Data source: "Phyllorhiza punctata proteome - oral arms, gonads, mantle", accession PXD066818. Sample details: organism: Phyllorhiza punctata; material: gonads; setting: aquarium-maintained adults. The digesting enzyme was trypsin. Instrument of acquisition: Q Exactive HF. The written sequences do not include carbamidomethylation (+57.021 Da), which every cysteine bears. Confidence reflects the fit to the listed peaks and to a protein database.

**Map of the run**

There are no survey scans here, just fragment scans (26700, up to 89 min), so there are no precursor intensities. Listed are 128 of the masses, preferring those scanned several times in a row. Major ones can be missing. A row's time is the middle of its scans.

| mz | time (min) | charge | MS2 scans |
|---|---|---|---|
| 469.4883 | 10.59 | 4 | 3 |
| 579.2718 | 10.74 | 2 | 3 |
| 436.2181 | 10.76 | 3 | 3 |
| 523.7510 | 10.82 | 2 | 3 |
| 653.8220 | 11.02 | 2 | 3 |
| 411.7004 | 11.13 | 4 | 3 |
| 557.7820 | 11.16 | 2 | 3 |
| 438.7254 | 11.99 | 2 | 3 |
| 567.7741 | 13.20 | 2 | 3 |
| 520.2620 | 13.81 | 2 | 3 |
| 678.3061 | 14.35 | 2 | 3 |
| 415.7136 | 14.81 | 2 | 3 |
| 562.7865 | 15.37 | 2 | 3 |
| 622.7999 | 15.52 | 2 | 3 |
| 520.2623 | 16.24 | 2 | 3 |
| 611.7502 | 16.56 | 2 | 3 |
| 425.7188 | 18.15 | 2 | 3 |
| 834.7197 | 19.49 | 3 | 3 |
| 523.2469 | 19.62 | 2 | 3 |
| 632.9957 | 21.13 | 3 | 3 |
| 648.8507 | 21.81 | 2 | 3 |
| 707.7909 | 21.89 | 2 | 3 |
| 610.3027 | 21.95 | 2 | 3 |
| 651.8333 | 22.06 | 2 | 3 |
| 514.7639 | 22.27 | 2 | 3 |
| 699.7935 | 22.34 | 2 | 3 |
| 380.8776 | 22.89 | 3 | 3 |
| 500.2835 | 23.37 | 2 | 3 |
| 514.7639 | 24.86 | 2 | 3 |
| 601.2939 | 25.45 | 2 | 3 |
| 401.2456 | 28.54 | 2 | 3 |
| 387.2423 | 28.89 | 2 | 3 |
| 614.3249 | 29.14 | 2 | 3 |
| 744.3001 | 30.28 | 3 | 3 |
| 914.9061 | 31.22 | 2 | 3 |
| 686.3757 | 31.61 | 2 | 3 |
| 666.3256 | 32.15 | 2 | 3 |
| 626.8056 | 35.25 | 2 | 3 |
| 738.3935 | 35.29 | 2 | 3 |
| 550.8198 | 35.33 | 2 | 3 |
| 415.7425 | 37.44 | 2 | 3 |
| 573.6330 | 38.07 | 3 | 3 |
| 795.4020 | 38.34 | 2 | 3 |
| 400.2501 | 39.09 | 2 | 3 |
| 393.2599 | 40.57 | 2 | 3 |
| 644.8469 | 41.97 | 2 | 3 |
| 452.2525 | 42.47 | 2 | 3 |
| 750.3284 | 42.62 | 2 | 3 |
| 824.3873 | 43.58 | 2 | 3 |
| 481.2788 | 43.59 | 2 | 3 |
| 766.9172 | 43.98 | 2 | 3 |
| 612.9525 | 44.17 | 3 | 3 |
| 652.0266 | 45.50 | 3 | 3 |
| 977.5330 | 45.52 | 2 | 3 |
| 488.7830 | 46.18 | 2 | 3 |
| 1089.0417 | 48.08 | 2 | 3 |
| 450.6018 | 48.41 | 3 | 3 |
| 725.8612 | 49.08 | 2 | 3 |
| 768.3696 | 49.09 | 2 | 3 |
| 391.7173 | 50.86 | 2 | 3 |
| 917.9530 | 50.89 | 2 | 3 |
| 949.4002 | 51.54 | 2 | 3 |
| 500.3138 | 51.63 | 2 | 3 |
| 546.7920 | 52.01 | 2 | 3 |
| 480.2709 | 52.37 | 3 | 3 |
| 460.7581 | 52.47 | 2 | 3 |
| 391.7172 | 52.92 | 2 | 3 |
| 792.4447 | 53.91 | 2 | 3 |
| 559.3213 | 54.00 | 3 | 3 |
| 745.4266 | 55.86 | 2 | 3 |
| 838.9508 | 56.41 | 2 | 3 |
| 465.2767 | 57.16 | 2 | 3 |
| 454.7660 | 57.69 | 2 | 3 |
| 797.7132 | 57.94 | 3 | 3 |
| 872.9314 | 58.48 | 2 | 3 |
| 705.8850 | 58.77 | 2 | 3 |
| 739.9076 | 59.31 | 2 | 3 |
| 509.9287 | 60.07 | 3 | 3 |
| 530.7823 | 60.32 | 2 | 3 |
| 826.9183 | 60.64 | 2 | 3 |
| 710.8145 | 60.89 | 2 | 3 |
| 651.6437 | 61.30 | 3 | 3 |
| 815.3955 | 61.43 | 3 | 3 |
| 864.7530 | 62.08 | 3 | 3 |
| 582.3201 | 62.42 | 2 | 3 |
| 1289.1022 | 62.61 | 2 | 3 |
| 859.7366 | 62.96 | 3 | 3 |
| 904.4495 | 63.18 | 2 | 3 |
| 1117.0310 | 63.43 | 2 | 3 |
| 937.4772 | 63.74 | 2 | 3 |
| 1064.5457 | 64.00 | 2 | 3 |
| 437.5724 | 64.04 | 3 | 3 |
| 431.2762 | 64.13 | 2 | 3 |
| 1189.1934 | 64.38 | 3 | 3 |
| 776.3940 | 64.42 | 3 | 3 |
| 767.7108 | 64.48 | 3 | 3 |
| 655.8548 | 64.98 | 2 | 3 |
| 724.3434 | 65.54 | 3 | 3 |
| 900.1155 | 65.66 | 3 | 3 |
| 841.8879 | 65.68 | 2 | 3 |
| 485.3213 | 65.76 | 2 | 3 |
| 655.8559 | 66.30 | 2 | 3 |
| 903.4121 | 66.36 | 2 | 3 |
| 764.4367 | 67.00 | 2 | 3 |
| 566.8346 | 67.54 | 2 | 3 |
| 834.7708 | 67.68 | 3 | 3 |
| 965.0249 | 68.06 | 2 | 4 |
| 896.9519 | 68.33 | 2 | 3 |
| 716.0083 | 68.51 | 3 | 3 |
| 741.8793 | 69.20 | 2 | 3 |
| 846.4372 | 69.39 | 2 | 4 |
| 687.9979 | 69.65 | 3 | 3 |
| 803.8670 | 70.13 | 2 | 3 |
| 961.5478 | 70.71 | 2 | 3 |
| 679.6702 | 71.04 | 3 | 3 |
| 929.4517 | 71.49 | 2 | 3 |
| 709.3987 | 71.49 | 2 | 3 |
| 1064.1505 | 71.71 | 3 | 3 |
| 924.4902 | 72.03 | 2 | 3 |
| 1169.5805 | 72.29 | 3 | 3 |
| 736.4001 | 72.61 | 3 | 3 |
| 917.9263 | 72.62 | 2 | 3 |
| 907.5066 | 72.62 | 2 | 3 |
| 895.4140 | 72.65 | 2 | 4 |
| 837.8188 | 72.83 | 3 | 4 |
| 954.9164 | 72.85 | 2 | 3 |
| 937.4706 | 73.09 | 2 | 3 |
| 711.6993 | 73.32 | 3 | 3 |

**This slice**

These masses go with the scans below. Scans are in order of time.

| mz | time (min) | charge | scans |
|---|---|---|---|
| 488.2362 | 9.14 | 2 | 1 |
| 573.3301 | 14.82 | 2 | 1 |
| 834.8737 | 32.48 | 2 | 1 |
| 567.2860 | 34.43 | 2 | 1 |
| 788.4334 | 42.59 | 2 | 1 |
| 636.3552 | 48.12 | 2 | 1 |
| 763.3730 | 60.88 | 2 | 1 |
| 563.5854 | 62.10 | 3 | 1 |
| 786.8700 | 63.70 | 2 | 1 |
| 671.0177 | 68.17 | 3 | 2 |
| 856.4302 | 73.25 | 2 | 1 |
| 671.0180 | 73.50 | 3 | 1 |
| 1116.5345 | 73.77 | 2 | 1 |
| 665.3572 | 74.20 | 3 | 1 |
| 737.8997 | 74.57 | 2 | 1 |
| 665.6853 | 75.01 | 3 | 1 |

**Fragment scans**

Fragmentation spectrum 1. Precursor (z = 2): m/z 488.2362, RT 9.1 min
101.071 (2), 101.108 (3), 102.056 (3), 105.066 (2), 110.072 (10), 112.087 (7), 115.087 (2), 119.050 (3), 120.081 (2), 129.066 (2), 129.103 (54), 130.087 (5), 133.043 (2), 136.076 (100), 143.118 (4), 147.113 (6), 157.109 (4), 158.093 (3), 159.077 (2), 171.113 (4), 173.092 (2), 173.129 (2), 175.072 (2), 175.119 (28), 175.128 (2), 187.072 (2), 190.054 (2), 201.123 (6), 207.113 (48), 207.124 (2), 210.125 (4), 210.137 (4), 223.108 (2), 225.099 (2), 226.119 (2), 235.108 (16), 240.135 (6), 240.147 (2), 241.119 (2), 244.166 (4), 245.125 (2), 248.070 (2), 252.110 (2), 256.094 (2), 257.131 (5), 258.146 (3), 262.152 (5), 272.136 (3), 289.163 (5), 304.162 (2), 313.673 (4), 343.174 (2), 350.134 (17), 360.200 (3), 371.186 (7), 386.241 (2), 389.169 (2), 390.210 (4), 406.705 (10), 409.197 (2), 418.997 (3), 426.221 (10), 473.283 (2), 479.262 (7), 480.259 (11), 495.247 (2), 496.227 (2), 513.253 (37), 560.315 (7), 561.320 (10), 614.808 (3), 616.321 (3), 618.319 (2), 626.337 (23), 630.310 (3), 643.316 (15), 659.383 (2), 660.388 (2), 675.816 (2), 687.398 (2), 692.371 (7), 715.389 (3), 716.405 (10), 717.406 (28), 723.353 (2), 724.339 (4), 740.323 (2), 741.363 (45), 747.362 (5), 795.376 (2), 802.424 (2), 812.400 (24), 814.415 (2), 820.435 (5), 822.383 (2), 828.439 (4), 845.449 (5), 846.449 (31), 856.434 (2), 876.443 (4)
ID: YADLSHNR (prob. 0.98)
Annotation: 175.119 y1 | 289.163 y2 | 426.221 y3 | 513.253 y4 | 257.131 y4++ | 626.337 y5 | 313.673 y5++ | 741.363 y6 | 371.186 y6++ | 812.400 y7 | 406.705 y7++ | 235.108 b2 | 350.134 b3 | 157.109 y1-H2O | 158.093 y1-NH3 | 272.136 y2-NH3 | 409.197 y3-NH3 | 495.247 y4-H2O | 496.227 y4-NH3 | 723.353 y6-H2O | 724.339 y6-NH3 | 795.376 y7-NH3 | 207.113 a2 | 159.077 AD-CO internal | 173.129 LS-CO internal | 187.072 AD internal | 201.123 LS internal | 225.099 SH internal | 252.110 HN internal | 110.072 H immonium | 112.087 R-NH3 immonium | 136.076 Y immonium

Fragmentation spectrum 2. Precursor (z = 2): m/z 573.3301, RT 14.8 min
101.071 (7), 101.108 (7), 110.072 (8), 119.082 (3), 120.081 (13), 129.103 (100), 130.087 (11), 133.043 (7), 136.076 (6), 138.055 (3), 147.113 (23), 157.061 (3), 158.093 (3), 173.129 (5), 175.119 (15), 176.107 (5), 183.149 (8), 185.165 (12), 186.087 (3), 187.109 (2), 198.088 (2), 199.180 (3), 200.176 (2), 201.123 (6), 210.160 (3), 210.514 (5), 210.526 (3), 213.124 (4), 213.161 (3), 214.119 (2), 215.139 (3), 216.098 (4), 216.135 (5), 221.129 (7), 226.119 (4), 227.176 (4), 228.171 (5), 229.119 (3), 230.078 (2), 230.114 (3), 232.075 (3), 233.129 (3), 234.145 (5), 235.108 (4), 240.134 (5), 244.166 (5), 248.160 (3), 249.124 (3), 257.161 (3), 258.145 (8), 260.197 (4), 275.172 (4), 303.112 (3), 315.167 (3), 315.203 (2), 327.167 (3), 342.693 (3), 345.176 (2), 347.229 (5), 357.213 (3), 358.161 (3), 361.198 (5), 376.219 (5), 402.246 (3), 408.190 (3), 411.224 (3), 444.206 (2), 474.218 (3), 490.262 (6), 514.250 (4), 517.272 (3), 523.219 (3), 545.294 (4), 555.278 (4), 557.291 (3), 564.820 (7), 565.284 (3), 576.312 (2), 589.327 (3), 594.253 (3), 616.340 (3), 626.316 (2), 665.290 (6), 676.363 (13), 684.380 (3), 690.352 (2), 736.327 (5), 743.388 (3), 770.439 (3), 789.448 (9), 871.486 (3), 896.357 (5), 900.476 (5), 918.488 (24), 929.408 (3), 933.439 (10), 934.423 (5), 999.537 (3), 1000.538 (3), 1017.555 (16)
ID: none found

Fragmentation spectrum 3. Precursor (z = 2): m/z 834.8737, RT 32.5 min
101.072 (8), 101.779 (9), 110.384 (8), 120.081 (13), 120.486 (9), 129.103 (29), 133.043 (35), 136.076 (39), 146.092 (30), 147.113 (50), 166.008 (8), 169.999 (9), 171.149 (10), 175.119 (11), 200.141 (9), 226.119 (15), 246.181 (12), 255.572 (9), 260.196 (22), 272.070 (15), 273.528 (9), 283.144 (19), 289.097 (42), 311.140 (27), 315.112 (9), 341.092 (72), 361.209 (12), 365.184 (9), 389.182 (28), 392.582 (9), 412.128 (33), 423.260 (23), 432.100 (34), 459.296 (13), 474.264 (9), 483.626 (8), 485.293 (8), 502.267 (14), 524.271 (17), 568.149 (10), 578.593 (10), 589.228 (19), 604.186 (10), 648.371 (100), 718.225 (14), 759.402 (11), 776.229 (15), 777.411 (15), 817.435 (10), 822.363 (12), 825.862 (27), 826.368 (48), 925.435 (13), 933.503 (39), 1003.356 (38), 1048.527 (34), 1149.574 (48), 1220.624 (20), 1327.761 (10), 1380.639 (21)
ID: QCCATDGVEPQYIK (prob. 0.99)
Annotation: 147.113 y1 | 260.196 y2 | 423.260 y3 | 648.371 y5 | 777.411 y6 | 933.503 y8 | 1048.527 y9 | 1149.574 y10 | 1220.624 y11 | 1380.639 y12 | 289.097 b2 | 129.103 y1-H2O | 759.402 y6-H2O | 272.070 b2-NH3 | 432.100 b3-NH3 | 604.186 b5-NH3 | 718.225 b6-H2O | 776.229 b7-NH3 | 1003.356 b9-H2O | 101.072 a1 | 825.862 precursor-H2O++ | 226.119 PQ internal | 389.182 PQY internal | 502.267 PQYI internal | 133.043 C(cam) immonium | 136.076 Y immonium | 826.368 precursor-H2O++ M+1

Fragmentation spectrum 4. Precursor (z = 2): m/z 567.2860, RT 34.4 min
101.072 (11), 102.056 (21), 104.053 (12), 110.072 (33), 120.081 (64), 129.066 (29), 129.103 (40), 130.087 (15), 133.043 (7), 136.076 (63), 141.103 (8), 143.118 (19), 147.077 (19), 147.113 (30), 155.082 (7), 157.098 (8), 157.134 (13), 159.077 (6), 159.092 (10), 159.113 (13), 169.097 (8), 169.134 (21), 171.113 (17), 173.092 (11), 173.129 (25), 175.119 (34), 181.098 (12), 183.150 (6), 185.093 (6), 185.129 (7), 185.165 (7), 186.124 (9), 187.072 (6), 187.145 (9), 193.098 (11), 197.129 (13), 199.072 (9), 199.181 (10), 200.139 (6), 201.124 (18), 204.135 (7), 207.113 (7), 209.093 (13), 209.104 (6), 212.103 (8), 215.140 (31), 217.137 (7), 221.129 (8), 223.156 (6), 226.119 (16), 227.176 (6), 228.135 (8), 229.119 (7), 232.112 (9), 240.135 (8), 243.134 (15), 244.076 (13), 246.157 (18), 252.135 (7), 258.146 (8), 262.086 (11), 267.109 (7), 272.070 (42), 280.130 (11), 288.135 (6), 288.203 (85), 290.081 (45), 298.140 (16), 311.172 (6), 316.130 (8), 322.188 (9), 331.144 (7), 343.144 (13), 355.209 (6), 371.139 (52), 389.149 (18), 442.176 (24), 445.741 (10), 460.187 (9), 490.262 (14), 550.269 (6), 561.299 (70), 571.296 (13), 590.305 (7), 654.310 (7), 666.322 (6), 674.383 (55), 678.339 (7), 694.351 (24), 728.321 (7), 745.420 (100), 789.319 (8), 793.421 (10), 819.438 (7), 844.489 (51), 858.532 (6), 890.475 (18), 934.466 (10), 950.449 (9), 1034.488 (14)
ID: no reliable match

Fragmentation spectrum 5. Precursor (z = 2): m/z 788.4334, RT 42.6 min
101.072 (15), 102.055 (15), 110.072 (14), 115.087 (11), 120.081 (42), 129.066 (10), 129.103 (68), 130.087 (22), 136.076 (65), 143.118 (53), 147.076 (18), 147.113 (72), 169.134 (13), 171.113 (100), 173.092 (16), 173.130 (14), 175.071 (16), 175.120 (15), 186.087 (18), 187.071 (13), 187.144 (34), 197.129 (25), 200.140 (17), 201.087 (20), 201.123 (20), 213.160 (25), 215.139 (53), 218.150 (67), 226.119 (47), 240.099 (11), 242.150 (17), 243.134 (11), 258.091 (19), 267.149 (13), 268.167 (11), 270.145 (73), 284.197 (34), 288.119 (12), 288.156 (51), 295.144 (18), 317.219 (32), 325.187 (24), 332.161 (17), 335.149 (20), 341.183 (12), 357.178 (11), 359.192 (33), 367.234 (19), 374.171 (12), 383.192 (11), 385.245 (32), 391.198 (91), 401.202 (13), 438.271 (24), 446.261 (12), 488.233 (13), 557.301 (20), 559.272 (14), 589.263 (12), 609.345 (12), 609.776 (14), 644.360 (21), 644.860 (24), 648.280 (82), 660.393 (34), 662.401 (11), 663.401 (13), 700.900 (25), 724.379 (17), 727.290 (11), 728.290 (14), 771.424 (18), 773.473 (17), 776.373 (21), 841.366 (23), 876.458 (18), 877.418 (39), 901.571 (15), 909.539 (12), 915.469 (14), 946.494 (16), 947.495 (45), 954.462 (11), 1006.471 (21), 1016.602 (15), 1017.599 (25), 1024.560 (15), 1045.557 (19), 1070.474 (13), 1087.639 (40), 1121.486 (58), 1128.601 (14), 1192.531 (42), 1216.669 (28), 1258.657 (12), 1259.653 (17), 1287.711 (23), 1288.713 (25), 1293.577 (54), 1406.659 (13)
ID: GSLAETDKITLEVAK at M+1 (prob. 0.90)
Annotation: 147.113 y1 | 218.150 y2 | 317.219 y3 | 446.261 y4 | 660.393 y6 | 773.473 y7 | 901.571 y8 | 1016.602 y9 | 559.272 b6 | 1258.657 b12 | 129.103 y1-H2O | 130.087 y1-NH3 | 200.140 y2-H2O | 201.123 y2-NH3 | 102.055 E immonium | 1017.599 y9 M+1 | 1259.653 b12 M+1

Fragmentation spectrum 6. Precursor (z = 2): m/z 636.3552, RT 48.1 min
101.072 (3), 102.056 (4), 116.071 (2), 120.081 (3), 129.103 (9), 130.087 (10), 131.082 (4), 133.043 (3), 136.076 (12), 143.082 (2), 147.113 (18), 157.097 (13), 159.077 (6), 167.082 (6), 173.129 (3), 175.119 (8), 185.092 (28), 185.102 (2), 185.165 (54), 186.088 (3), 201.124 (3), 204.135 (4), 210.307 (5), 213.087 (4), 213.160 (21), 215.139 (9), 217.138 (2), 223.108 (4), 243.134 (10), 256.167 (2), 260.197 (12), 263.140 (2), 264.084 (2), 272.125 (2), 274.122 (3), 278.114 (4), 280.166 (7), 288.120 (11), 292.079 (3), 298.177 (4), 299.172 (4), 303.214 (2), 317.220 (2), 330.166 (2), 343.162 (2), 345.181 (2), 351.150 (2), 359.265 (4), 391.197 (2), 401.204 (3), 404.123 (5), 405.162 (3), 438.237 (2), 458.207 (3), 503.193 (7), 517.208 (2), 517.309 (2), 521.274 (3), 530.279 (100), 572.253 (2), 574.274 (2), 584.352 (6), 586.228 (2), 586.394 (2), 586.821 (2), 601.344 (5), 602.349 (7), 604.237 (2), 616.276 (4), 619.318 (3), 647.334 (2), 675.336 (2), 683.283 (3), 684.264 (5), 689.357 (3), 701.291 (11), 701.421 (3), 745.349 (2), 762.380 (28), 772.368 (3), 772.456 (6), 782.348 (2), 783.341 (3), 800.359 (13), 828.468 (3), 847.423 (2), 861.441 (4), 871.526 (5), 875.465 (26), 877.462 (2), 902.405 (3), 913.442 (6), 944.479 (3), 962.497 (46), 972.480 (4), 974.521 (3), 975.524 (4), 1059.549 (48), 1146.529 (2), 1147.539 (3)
ID: VLPSICNEVLK (prob. 0.99)
Annotation: 147.113 y1 | 260.197 y2 | 359.265 y3 | 602.349 y5 | 762.380 y6 | 875.465 y7 | 438.237 y7++ | 962.497 y8 | 1059.549 y9 | 530.279 y9++ | 586.821 y10++ | 213.160 b2 | 913.442 b8 | 129.103 y1-H2O | 130.087 y1-NH3 | 745.349 y6-NH3 | 944.479 y8-H2O | 521.274 y9-H2O++ | 185.165 a2 | 157.097 PS-CO internal | 167.082 PS-H2O internal | 173.129 SI-CO internal | 185.092 PS internal | 201.124 SI internal | 274.122 IC internal | 280.166 LPS-H2O internal | 298.177 LPS internal | 343.162 NEV internal | 404.123 CNE internal | 458.207 PSIC internal | 503.193 CNEV internal | 517.208 ICNE internal | 572.253 PSICN internal | 701.291 PSICNE internal | 102.056 E immonium | 133.043 C(cam) immonium

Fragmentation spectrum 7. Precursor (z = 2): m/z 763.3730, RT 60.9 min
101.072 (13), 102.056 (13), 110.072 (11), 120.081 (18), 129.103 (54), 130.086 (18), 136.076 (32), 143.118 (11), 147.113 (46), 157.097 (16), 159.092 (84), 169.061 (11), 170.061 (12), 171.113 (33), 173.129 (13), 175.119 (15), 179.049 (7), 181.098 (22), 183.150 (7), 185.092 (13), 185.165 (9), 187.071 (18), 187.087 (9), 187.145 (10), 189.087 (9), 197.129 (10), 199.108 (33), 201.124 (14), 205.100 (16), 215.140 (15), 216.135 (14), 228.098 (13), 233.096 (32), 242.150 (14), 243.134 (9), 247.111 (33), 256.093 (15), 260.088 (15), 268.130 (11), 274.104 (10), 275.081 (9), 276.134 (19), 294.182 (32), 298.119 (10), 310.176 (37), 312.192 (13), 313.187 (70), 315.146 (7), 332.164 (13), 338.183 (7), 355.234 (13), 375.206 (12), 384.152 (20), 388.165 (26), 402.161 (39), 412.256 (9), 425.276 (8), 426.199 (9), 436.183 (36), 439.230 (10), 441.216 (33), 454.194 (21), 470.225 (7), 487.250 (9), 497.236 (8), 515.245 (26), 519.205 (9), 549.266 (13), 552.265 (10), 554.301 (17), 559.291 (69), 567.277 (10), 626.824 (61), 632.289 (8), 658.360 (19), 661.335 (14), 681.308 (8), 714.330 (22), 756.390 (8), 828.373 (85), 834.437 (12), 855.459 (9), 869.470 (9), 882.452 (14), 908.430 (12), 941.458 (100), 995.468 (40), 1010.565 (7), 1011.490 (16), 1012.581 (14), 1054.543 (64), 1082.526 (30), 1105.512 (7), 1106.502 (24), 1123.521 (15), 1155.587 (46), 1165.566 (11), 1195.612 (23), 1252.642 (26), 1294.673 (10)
ID: EGSPTLLNCLMYK (prob. 0.99)
Annotation: 147.113 y1 | 310.176 y2 | 441.216 y3 | 554.301 y4 | 714.330 y5 | 828.373 y6 | 941.458 y7 | 1054.543 y8 | 1155.587 y9 | 1252.642 y10 | 626.824 y10++ | 187.071 b2 | 274.104 b3 | 129.103 y1-H2O | 130.086 y1-NH3 | 661.335 y11-H2O++ | 169.061 b2-H2O | 256.093 b3-H2O | 454.194 b5-H2O | 567.277 b6-H2O | 102.056 a1 | 294.182 PTL-H2O internal | 312.192 PTL internal | 388.165 LNC internal | 425.276 PTLL internal | 519.205 NCLM internal | 136.076 Y immonium

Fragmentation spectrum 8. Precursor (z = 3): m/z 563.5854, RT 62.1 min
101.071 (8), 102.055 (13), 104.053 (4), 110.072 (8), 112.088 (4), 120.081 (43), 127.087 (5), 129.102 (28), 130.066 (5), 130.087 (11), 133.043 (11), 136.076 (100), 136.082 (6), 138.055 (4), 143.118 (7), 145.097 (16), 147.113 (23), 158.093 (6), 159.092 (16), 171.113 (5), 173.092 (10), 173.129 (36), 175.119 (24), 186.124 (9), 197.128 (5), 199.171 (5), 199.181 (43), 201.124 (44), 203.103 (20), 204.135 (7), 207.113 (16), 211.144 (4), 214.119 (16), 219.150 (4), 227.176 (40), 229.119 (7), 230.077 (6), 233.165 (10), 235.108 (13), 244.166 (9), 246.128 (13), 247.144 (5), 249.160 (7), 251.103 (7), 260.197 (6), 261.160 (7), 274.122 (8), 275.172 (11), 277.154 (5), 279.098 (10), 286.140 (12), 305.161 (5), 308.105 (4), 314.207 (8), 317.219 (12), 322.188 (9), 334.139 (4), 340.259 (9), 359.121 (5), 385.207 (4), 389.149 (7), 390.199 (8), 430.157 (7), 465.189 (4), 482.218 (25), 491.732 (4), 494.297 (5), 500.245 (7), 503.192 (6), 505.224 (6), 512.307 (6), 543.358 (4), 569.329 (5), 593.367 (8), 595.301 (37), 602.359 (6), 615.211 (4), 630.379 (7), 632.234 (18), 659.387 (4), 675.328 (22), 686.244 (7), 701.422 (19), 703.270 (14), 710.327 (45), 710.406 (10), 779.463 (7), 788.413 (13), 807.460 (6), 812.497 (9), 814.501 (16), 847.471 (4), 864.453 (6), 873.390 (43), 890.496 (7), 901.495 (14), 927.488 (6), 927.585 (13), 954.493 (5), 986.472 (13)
ID: CIDNEALYDICFR (prob. 0.99)
Annotation: 175.119 y1 | 322.188 y2 | 482.218 y3 | 595.301 y4 | 710.327 y5 | 873.390 y6 | 986.472 y7 | 274.122 b2 | 389.149 b3 | 503.192 b4 | 632.234 b5 | 703.270 b6 | 158.093 y1-NH3 | 305.161 y2-NH3 | 465.189 y3-NH3 | 615.211 b5-NH3 | 686.244 b6-NH3 | 133.043 a1 | 246.128 a2 | 359.121 DNE internal | 430.157 DNEA internal | 102.055 E immonium | 112.088 R-NH3 immonium | 120.081 F immonium | 136.076 Y immonium

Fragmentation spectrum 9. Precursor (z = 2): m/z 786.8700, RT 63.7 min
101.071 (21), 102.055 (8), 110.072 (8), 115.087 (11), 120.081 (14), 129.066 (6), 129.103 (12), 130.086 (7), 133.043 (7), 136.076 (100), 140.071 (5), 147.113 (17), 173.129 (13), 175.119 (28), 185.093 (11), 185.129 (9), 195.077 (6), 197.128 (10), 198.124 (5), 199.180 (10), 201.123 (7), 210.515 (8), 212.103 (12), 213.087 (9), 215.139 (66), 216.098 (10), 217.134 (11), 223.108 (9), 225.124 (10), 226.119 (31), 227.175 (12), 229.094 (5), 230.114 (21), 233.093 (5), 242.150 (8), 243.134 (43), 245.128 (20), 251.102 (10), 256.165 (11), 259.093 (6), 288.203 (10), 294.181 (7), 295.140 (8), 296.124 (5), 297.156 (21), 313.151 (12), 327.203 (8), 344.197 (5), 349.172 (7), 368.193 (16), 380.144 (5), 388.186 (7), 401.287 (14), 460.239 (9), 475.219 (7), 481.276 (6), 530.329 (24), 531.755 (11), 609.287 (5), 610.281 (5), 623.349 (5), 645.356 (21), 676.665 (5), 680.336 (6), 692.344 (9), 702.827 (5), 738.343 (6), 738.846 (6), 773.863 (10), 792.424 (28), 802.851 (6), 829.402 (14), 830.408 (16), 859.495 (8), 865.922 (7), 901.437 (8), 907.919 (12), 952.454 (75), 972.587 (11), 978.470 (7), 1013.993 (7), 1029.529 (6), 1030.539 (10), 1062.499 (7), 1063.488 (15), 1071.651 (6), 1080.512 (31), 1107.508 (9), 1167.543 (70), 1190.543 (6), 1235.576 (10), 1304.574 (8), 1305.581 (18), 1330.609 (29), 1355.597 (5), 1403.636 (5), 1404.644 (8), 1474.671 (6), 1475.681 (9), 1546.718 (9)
ID: ELYSQCFDEIIR (prob. 0.50); or ELYSQCFDELIR (prob. 0.50)
Annotation under the best match: 175.119 y1 | 288.203 y2 | 401.287 y3 | 530.329 y4 | 645.356 y5 | 792.424 y6 | 952.454 y7 | 1080.512 y8 | 1167.543 y9 | 1330.609 y10 | 243.134 b2 | 1062.499 y8-H2O | 1063.488 y8-NH3 | 531.755 y8-H2O++ | 225.124 b2-H2O | 388.186 b3-H2O | 475.219 b4-H2O | 102.055 a1 | 215.139 a2 | 199.180 II-CO internal | 216.098 SQ internal | 223.108 YS-CO internal | 227.175 II internal | 233.093 YS-H2O internal | 251.102 YS internal | 101.071 Q immonium | 120.081 F immonium | 133.043 C(cam) immonium | 136.076 Y immonium

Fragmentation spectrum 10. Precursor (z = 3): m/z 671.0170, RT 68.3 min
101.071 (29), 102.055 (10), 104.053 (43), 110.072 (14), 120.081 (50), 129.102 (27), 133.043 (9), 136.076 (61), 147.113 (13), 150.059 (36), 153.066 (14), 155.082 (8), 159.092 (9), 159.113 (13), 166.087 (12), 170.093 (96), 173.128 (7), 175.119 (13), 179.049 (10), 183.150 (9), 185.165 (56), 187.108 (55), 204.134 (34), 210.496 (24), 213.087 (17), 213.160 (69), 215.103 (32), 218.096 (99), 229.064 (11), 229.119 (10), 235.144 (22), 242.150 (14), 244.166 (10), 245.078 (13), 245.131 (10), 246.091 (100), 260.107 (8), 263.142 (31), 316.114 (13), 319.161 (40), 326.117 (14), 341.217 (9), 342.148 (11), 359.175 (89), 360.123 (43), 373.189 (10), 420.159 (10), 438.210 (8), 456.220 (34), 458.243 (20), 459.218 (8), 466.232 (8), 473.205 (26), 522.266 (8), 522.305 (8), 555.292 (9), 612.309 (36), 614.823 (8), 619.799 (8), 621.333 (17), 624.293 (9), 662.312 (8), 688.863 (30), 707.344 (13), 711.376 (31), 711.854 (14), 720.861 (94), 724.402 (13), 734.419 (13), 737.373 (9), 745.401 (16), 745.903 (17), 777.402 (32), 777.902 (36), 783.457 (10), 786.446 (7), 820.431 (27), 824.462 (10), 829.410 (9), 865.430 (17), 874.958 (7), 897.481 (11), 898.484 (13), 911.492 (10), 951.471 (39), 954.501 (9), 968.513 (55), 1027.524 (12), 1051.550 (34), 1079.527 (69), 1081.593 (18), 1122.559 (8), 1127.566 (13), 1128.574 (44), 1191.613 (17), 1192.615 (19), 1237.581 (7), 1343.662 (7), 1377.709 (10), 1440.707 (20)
ID: NMIIVPEM[Oxidation]IGSVVGVHN[Deamidated]GK (prob. 0.85); or NMIVIPEM[Oxidation]IGSVVGVHN[Deamidated]GK (prob. 0.10)
Annotation under the best match: 147.113 y1 | 204.134 y2 | 319.161 y3 | 456.220 y4 | 555.292 y5 | 612.309 y6 | 711.376 y7 | 897.481 y9 | 954.501 y10 | 1343.662 y13 | 1440.707 y14 | 720.861 y14++ | 246.091 b2 | 359.175 b3 | 129.102 y1-H2O | 187.108 y2-NH3 | 438.210 y4-H2O | 688.863 y14-CH4SO++ | 711.854 y14-H2O++ | 874.958 y17-NH3++ | 229.064 b2-NH3 | 342.148 b3-NH3 | 218.096 a2 | 473.205 VPEM[Oxidation] internal | 102.055 E immonium | 104.053 M immonium | 110.072 H immonium

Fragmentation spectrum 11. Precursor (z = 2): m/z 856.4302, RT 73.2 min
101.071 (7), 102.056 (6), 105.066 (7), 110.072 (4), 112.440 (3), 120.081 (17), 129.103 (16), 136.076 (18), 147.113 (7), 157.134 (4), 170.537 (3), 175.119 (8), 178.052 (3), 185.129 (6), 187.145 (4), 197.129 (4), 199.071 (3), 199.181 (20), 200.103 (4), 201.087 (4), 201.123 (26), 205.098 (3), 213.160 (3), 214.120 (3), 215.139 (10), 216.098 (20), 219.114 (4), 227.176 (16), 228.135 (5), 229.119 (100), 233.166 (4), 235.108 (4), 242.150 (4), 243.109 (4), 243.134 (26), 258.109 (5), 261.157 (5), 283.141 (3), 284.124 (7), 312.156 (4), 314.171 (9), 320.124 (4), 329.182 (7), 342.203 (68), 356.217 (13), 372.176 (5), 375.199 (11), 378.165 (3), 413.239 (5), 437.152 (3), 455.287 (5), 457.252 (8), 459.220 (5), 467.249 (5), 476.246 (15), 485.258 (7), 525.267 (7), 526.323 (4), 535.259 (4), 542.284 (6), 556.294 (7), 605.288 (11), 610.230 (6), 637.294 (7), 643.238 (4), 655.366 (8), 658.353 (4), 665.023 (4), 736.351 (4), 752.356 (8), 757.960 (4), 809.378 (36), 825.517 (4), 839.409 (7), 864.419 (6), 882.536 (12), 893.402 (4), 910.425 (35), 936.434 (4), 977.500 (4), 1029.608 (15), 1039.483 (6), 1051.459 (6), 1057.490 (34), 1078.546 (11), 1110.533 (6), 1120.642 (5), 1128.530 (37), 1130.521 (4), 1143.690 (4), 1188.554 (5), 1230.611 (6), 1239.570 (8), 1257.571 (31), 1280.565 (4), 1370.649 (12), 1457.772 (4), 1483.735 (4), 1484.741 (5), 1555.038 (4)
ID: VELLEAFTGFETNNK (prob. 0.99)
Annotation: 147.113 y1 | 261.157 y2 | 375.199 y3 | 476.246 y4 | 605.288 y5 | 752.356 y6 | 809.378 y7 | 910.425 y8 | 1057.490 y9 | 1128.530 y10 | 1257.571 y11 | 1370.649 y12 | 1483.735 y13 | 229.119 b2 | 342.203 b3 | 455.287 b4 | 655.366 b6 | 129.103 y1-H2O | 459.220 y4-NH3 | 893.402 y8-NH3 | 1039.483 y9-H2O | 1110.533 y10-H2O | 1239.570 y11-H2O | 201.123 a2 | 199.181 LL-CO internal | 201.087 EA internal | 205.098 GF internal | 215.139 EL-CO internal | 216.098 TN internal | 219.114 AF internal | 227.176 LL internal | 243.134 EL internal | 314.171 LEA internal | 356.217 ELL internal | 378.165 FET internal | 485.258 ELLE internal | 102.056 E immonium | 120.081 F immonium | 1484.741 y13 M+1

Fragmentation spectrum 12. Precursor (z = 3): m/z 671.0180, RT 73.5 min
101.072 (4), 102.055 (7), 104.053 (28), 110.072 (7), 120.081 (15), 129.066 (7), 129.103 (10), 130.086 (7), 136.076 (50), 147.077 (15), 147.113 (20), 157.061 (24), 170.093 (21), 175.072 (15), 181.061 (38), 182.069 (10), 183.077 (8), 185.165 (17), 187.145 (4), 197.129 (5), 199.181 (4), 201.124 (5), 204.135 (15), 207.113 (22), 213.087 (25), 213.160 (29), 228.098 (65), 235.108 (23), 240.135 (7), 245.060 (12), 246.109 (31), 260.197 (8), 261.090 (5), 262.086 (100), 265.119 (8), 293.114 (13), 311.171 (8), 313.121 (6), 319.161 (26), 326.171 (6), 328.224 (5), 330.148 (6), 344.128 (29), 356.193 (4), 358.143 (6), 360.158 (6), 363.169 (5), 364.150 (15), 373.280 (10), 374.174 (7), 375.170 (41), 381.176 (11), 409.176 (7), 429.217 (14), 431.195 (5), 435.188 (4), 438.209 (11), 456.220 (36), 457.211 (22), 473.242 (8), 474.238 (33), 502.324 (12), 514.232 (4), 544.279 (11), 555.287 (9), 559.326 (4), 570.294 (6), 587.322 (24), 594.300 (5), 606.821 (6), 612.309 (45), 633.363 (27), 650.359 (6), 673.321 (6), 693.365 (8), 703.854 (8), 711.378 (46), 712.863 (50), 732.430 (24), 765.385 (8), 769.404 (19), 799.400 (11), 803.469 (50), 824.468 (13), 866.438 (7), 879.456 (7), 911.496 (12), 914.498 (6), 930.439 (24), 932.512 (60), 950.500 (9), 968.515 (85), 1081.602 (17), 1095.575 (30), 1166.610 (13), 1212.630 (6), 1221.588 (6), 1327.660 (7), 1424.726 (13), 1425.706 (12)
ID: NM[Oxidation]IVIPEMIGSVVGVHN[Deamidated]GK (prob. 0.40); or NM[Oxidation]IIVPEMIGSVVGVHN[Deamidated]GK (prob. 0.35)
Annotation under the best match: 147.113 y1 | 204.135 y2 | 319.161 y3 | 456.220 y4 | 555.287 y5 | 612.309 y6 | 711.378 y7 | 356.193 y7++ | 1327.660 y13 | 1424.726 y14 | 712.863 y14++ | 769.404 y15++ | 262.086 b2 | 375.170 b3 | 474.238 b4 | 587.322 b5 | 129.103 y1-H2O | 130.086 y1-NH3 | 438.209 y4-H2O | 703.854 y14-H2O++ | 245.060 b2-NH3 | 311.171 b3-CH4SO | 358.143 b3-NH3 | 457.211 b4-NH3 | 570.294 b5-NH3 | 559.326 a5 | 374.174 EMI internal | 431.195 EMIG internal | 102.055 E immonium | 104.053 M immonium | 110.072 H immonium

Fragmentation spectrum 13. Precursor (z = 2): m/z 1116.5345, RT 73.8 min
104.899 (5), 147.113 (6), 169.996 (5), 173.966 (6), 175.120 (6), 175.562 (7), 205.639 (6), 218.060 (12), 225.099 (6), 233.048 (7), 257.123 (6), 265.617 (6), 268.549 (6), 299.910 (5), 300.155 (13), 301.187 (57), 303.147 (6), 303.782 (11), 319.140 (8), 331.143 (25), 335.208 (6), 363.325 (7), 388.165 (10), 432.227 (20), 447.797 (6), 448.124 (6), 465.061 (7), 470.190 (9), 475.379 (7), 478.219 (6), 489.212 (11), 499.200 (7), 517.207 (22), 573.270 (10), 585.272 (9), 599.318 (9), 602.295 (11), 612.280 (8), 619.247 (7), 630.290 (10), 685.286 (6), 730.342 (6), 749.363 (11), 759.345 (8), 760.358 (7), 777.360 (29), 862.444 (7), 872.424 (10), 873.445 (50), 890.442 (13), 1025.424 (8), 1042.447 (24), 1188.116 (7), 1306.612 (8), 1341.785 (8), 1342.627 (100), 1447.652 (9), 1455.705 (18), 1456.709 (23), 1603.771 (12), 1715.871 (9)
ID: CGLGELFLPENEPGSSIMPGK (prob. 0.99)
Annotation: 147.113 y1 | 301.187 y3 | 432.227 y4 | 873.445 y9 | 1342.627 y13 | 1455.705 y14 | 1715.871 y16 | 218.060 b2 | 331.143 b3 | 388.165 b4 | 517.207 b5 | 630.290 b6 | 777.360 b7 | 890.442 b8 | 499.200 b5-H2O | 612.280 b6-H2O | 759.345 b7-H2O | 303.147 a3 | 489.212 a5 | 602.295 a6 | 749.363 a7 | 862.444 a8 | 300.155 LGE internal | 470.190 PENE internal | 573.270 PGSSIM internal | 1456.709 y14 M+1

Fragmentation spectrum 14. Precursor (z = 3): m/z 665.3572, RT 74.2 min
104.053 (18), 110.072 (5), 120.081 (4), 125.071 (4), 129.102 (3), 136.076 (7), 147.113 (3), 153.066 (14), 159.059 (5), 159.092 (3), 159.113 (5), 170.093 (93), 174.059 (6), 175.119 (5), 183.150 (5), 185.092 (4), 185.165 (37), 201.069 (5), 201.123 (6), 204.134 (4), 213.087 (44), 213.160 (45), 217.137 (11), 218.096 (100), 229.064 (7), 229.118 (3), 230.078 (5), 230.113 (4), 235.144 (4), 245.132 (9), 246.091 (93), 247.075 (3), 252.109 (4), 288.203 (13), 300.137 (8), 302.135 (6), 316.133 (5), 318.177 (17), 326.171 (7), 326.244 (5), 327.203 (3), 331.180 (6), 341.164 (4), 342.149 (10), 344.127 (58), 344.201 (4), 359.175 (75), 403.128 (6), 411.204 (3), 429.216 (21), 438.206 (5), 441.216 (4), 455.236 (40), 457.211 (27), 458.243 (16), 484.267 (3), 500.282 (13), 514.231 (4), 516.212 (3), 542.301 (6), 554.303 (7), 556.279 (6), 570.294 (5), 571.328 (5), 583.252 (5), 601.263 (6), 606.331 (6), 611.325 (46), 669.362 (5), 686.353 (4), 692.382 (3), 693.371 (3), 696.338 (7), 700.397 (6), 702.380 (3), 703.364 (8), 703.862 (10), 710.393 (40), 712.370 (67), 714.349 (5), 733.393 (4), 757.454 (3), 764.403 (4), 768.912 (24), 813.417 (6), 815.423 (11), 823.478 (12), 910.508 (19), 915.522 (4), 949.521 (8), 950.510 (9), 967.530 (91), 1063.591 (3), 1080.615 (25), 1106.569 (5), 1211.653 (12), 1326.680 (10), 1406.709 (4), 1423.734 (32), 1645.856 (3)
ID: NMIVIPEMIGSVVGVHNGK (prob. 0.65); or NMIIVPEMIGSVVGVHNGK (prob. 0.10)
Annotation under the best match: 147.113 y1 | 204.134 y2 | 318.177 y3 | 455.236 y4 | 554.303 y5 | 611.325 y6 | 710.393 y7 | 1326.680 y13 | 1423.734 y14 | 712.370 y14++ | 768.912 y15++ | 246.091 b2 | 359.175 b3 | 458.243 b4 | 571.328 b5 | 129.102 y1-H2O | 438.206 y4-NH3 | 693.371 y7-NH3 | 1406.709 y14-NH3 | 703.364 y14-H2O++ | 703.862 y14-NH3++ | 229.064 b2-NH3 | 341.164 b3-H2O | 342.149 b3-NH3 | 441.216 b4-NH3 | 218.096 a2 | 331.180 a3 | 185.165 IV-CO internal | 213.160 IV internal | 217.137 MI-CO internal | 245.132 MI internal | 252.109 HN internal | 326.244 IVI internal | 344.201 MIV internal | 104.053 M immonium | 110.072 H immonium

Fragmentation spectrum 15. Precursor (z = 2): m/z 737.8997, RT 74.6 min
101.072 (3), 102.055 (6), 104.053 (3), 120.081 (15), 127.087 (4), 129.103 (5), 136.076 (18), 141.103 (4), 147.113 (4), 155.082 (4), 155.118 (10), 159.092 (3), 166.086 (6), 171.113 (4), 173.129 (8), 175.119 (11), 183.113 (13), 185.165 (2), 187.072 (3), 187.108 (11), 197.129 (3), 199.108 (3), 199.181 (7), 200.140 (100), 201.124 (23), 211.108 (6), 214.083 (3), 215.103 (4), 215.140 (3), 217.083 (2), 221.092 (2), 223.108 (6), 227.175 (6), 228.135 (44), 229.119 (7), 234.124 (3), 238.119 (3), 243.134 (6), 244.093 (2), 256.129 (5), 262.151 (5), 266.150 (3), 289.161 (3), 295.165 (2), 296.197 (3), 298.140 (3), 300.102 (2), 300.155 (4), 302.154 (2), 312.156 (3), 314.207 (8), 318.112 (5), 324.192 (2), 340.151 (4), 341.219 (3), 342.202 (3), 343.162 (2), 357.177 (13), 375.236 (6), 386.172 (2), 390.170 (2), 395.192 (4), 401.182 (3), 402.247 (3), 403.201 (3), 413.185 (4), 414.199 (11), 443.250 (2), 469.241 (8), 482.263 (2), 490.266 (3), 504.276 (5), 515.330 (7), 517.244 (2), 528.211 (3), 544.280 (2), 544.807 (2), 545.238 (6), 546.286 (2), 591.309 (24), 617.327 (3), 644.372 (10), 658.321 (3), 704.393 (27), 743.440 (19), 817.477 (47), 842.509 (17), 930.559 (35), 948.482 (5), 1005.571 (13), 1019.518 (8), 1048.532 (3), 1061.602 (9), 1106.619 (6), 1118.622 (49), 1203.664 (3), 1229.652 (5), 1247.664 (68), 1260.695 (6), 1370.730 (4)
ID: NIEGMILLSELSR (prob. 0.99)
Annotation: 175.119 y1 | 262.151 y2 | 375.236 y3 | 504.276 y4 | 591.309 y5 | 704.393 y6 | 817.477 y7 | 930.559 y8 | 1061.602 y9 | 1118.622 y10 | 1247.664 y11 | 228.135 b2 | 357.177 b3 | 414.199 b4 | 545.238 b5 | 658.321 b6 | 1229.652 y11-H2O | 211.108 b2-NH3 | 340.151 b3-NH3 | 528.211 b5-NH3 | 200.140 a2 | 517.244 a5 | 173.129 LS-CO internal | 183.113 LS-H2O internal | 187.072 EG internal | 199.181 IL-CO internal | 201.124 LS internal | 215.140 IE-CO internal | 217.083 SE internal | 227.175 IL internal | 243.134 IE internal | 296.197 LLS-H2O internal | 300.102 EGM-H2O internal | 300.155 IEG internal | 302.154 GMI internal | 314.207 LLS internal | 318.112 EGM internal | 443.250 LLSE internal | 102.055 E immonium | 104.053 M immonium

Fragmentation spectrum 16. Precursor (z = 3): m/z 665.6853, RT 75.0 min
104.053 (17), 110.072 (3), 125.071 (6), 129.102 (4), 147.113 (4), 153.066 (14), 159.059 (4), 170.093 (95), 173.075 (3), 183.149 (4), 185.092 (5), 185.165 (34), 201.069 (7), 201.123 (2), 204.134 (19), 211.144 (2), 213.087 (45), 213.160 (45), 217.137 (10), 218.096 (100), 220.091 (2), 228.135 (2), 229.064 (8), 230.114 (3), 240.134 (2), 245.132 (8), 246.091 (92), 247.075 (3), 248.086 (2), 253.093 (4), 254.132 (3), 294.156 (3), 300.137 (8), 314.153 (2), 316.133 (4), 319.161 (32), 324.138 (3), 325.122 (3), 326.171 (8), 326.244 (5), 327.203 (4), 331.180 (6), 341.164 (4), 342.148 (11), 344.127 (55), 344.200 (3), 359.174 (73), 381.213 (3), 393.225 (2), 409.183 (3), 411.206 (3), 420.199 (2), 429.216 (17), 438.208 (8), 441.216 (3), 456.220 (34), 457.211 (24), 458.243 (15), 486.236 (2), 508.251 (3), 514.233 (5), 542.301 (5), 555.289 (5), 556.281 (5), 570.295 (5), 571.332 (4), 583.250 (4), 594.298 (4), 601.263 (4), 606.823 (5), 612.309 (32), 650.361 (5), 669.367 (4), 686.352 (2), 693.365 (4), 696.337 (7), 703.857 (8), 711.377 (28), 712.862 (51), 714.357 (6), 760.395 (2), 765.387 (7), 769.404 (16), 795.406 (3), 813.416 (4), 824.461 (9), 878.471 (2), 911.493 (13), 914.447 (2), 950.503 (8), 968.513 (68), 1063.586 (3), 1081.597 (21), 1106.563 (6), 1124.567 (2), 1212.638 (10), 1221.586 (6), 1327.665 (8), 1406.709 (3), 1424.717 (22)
ID: NMIVIPEMIGSVVGVHN[Deamidated]GK (prob. 0.60); or NMIIVPEMIGSVVGVHN[Deamidated]GK (prob. 0.15)
Annotation under the best match: 147.113 y1 | 204.134 y2 | 319.161 y3 | 456.220 y4 | 555.289 y5 | 612.309 y6 | 711.377 y7 | 1327.665 y13 | 1424.717 y14 | 712.862 y14++ | 769.404 y15++ | 246.091 b2 | 359.174 b3 | 458.243 b4 | 571.332 b5 | 129.102 y1-H2O | 438.208 y4-H2O | 1406.709 y14-H2O | 703.857 y14-H2O++ | 760.395 y15-H2O++ | 229.064 b2-NH3 | 341.164 b3-H2O | 342.148 b3-NH3 | 441.216 b4-NH3 | 218.096 a2 | 331.180 a3 | 183.149 IP-CO internal | 185.165 IV-CO internal | 211.144 IP internal | 213.160 IV internal | 217.137 MI-CO internal | 245.132 MI internal | 253.093 HN[Deamidated] internal | 294.156 GVH internal | 326.244 IVI internal | 344.200 MIV internal | 393.225 VGVH internal | 409.183 GVHN[Deamidated] internal | 104.053 M immonium | 110.072 H immonium

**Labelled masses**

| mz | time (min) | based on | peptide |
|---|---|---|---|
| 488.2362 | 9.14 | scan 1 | YADLSHNR |
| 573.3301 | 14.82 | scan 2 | no label |
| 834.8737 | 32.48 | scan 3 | QCCATDGVEPQYIK |
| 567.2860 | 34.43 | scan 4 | no label |
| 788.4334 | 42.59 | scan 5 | GSLAETDKITLEVAK at M+1 |
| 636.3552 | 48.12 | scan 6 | VLPSICNEVLK |
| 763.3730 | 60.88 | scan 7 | EGSPTLLNCLMYK |
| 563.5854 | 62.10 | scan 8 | CIDNEALYDICFR |
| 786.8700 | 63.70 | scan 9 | ELYSQCFDEIIR (I or L uncertain) |
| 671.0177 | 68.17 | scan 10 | NMIIVPEM[Oxidation]IGSVVGVHN[Deamidated]GK |
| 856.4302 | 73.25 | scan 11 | VELLEAFTGFETNNK |
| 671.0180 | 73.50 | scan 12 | NM[Oxidation]IVIPEMIGSVVGVHN[Deamidated]GK (only a guess) |
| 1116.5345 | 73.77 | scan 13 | CGLGELFLPENEPGSSIMPGK |
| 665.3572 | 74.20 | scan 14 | NMIVIPEMIGSVVGVHNGK (uncertain) |
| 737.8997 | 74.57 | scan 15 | NIEGMILLSELSR |
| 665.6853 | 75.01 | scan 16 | NMIVIPEMIGSVVGVHN[Deamidated]GK (uncertain) |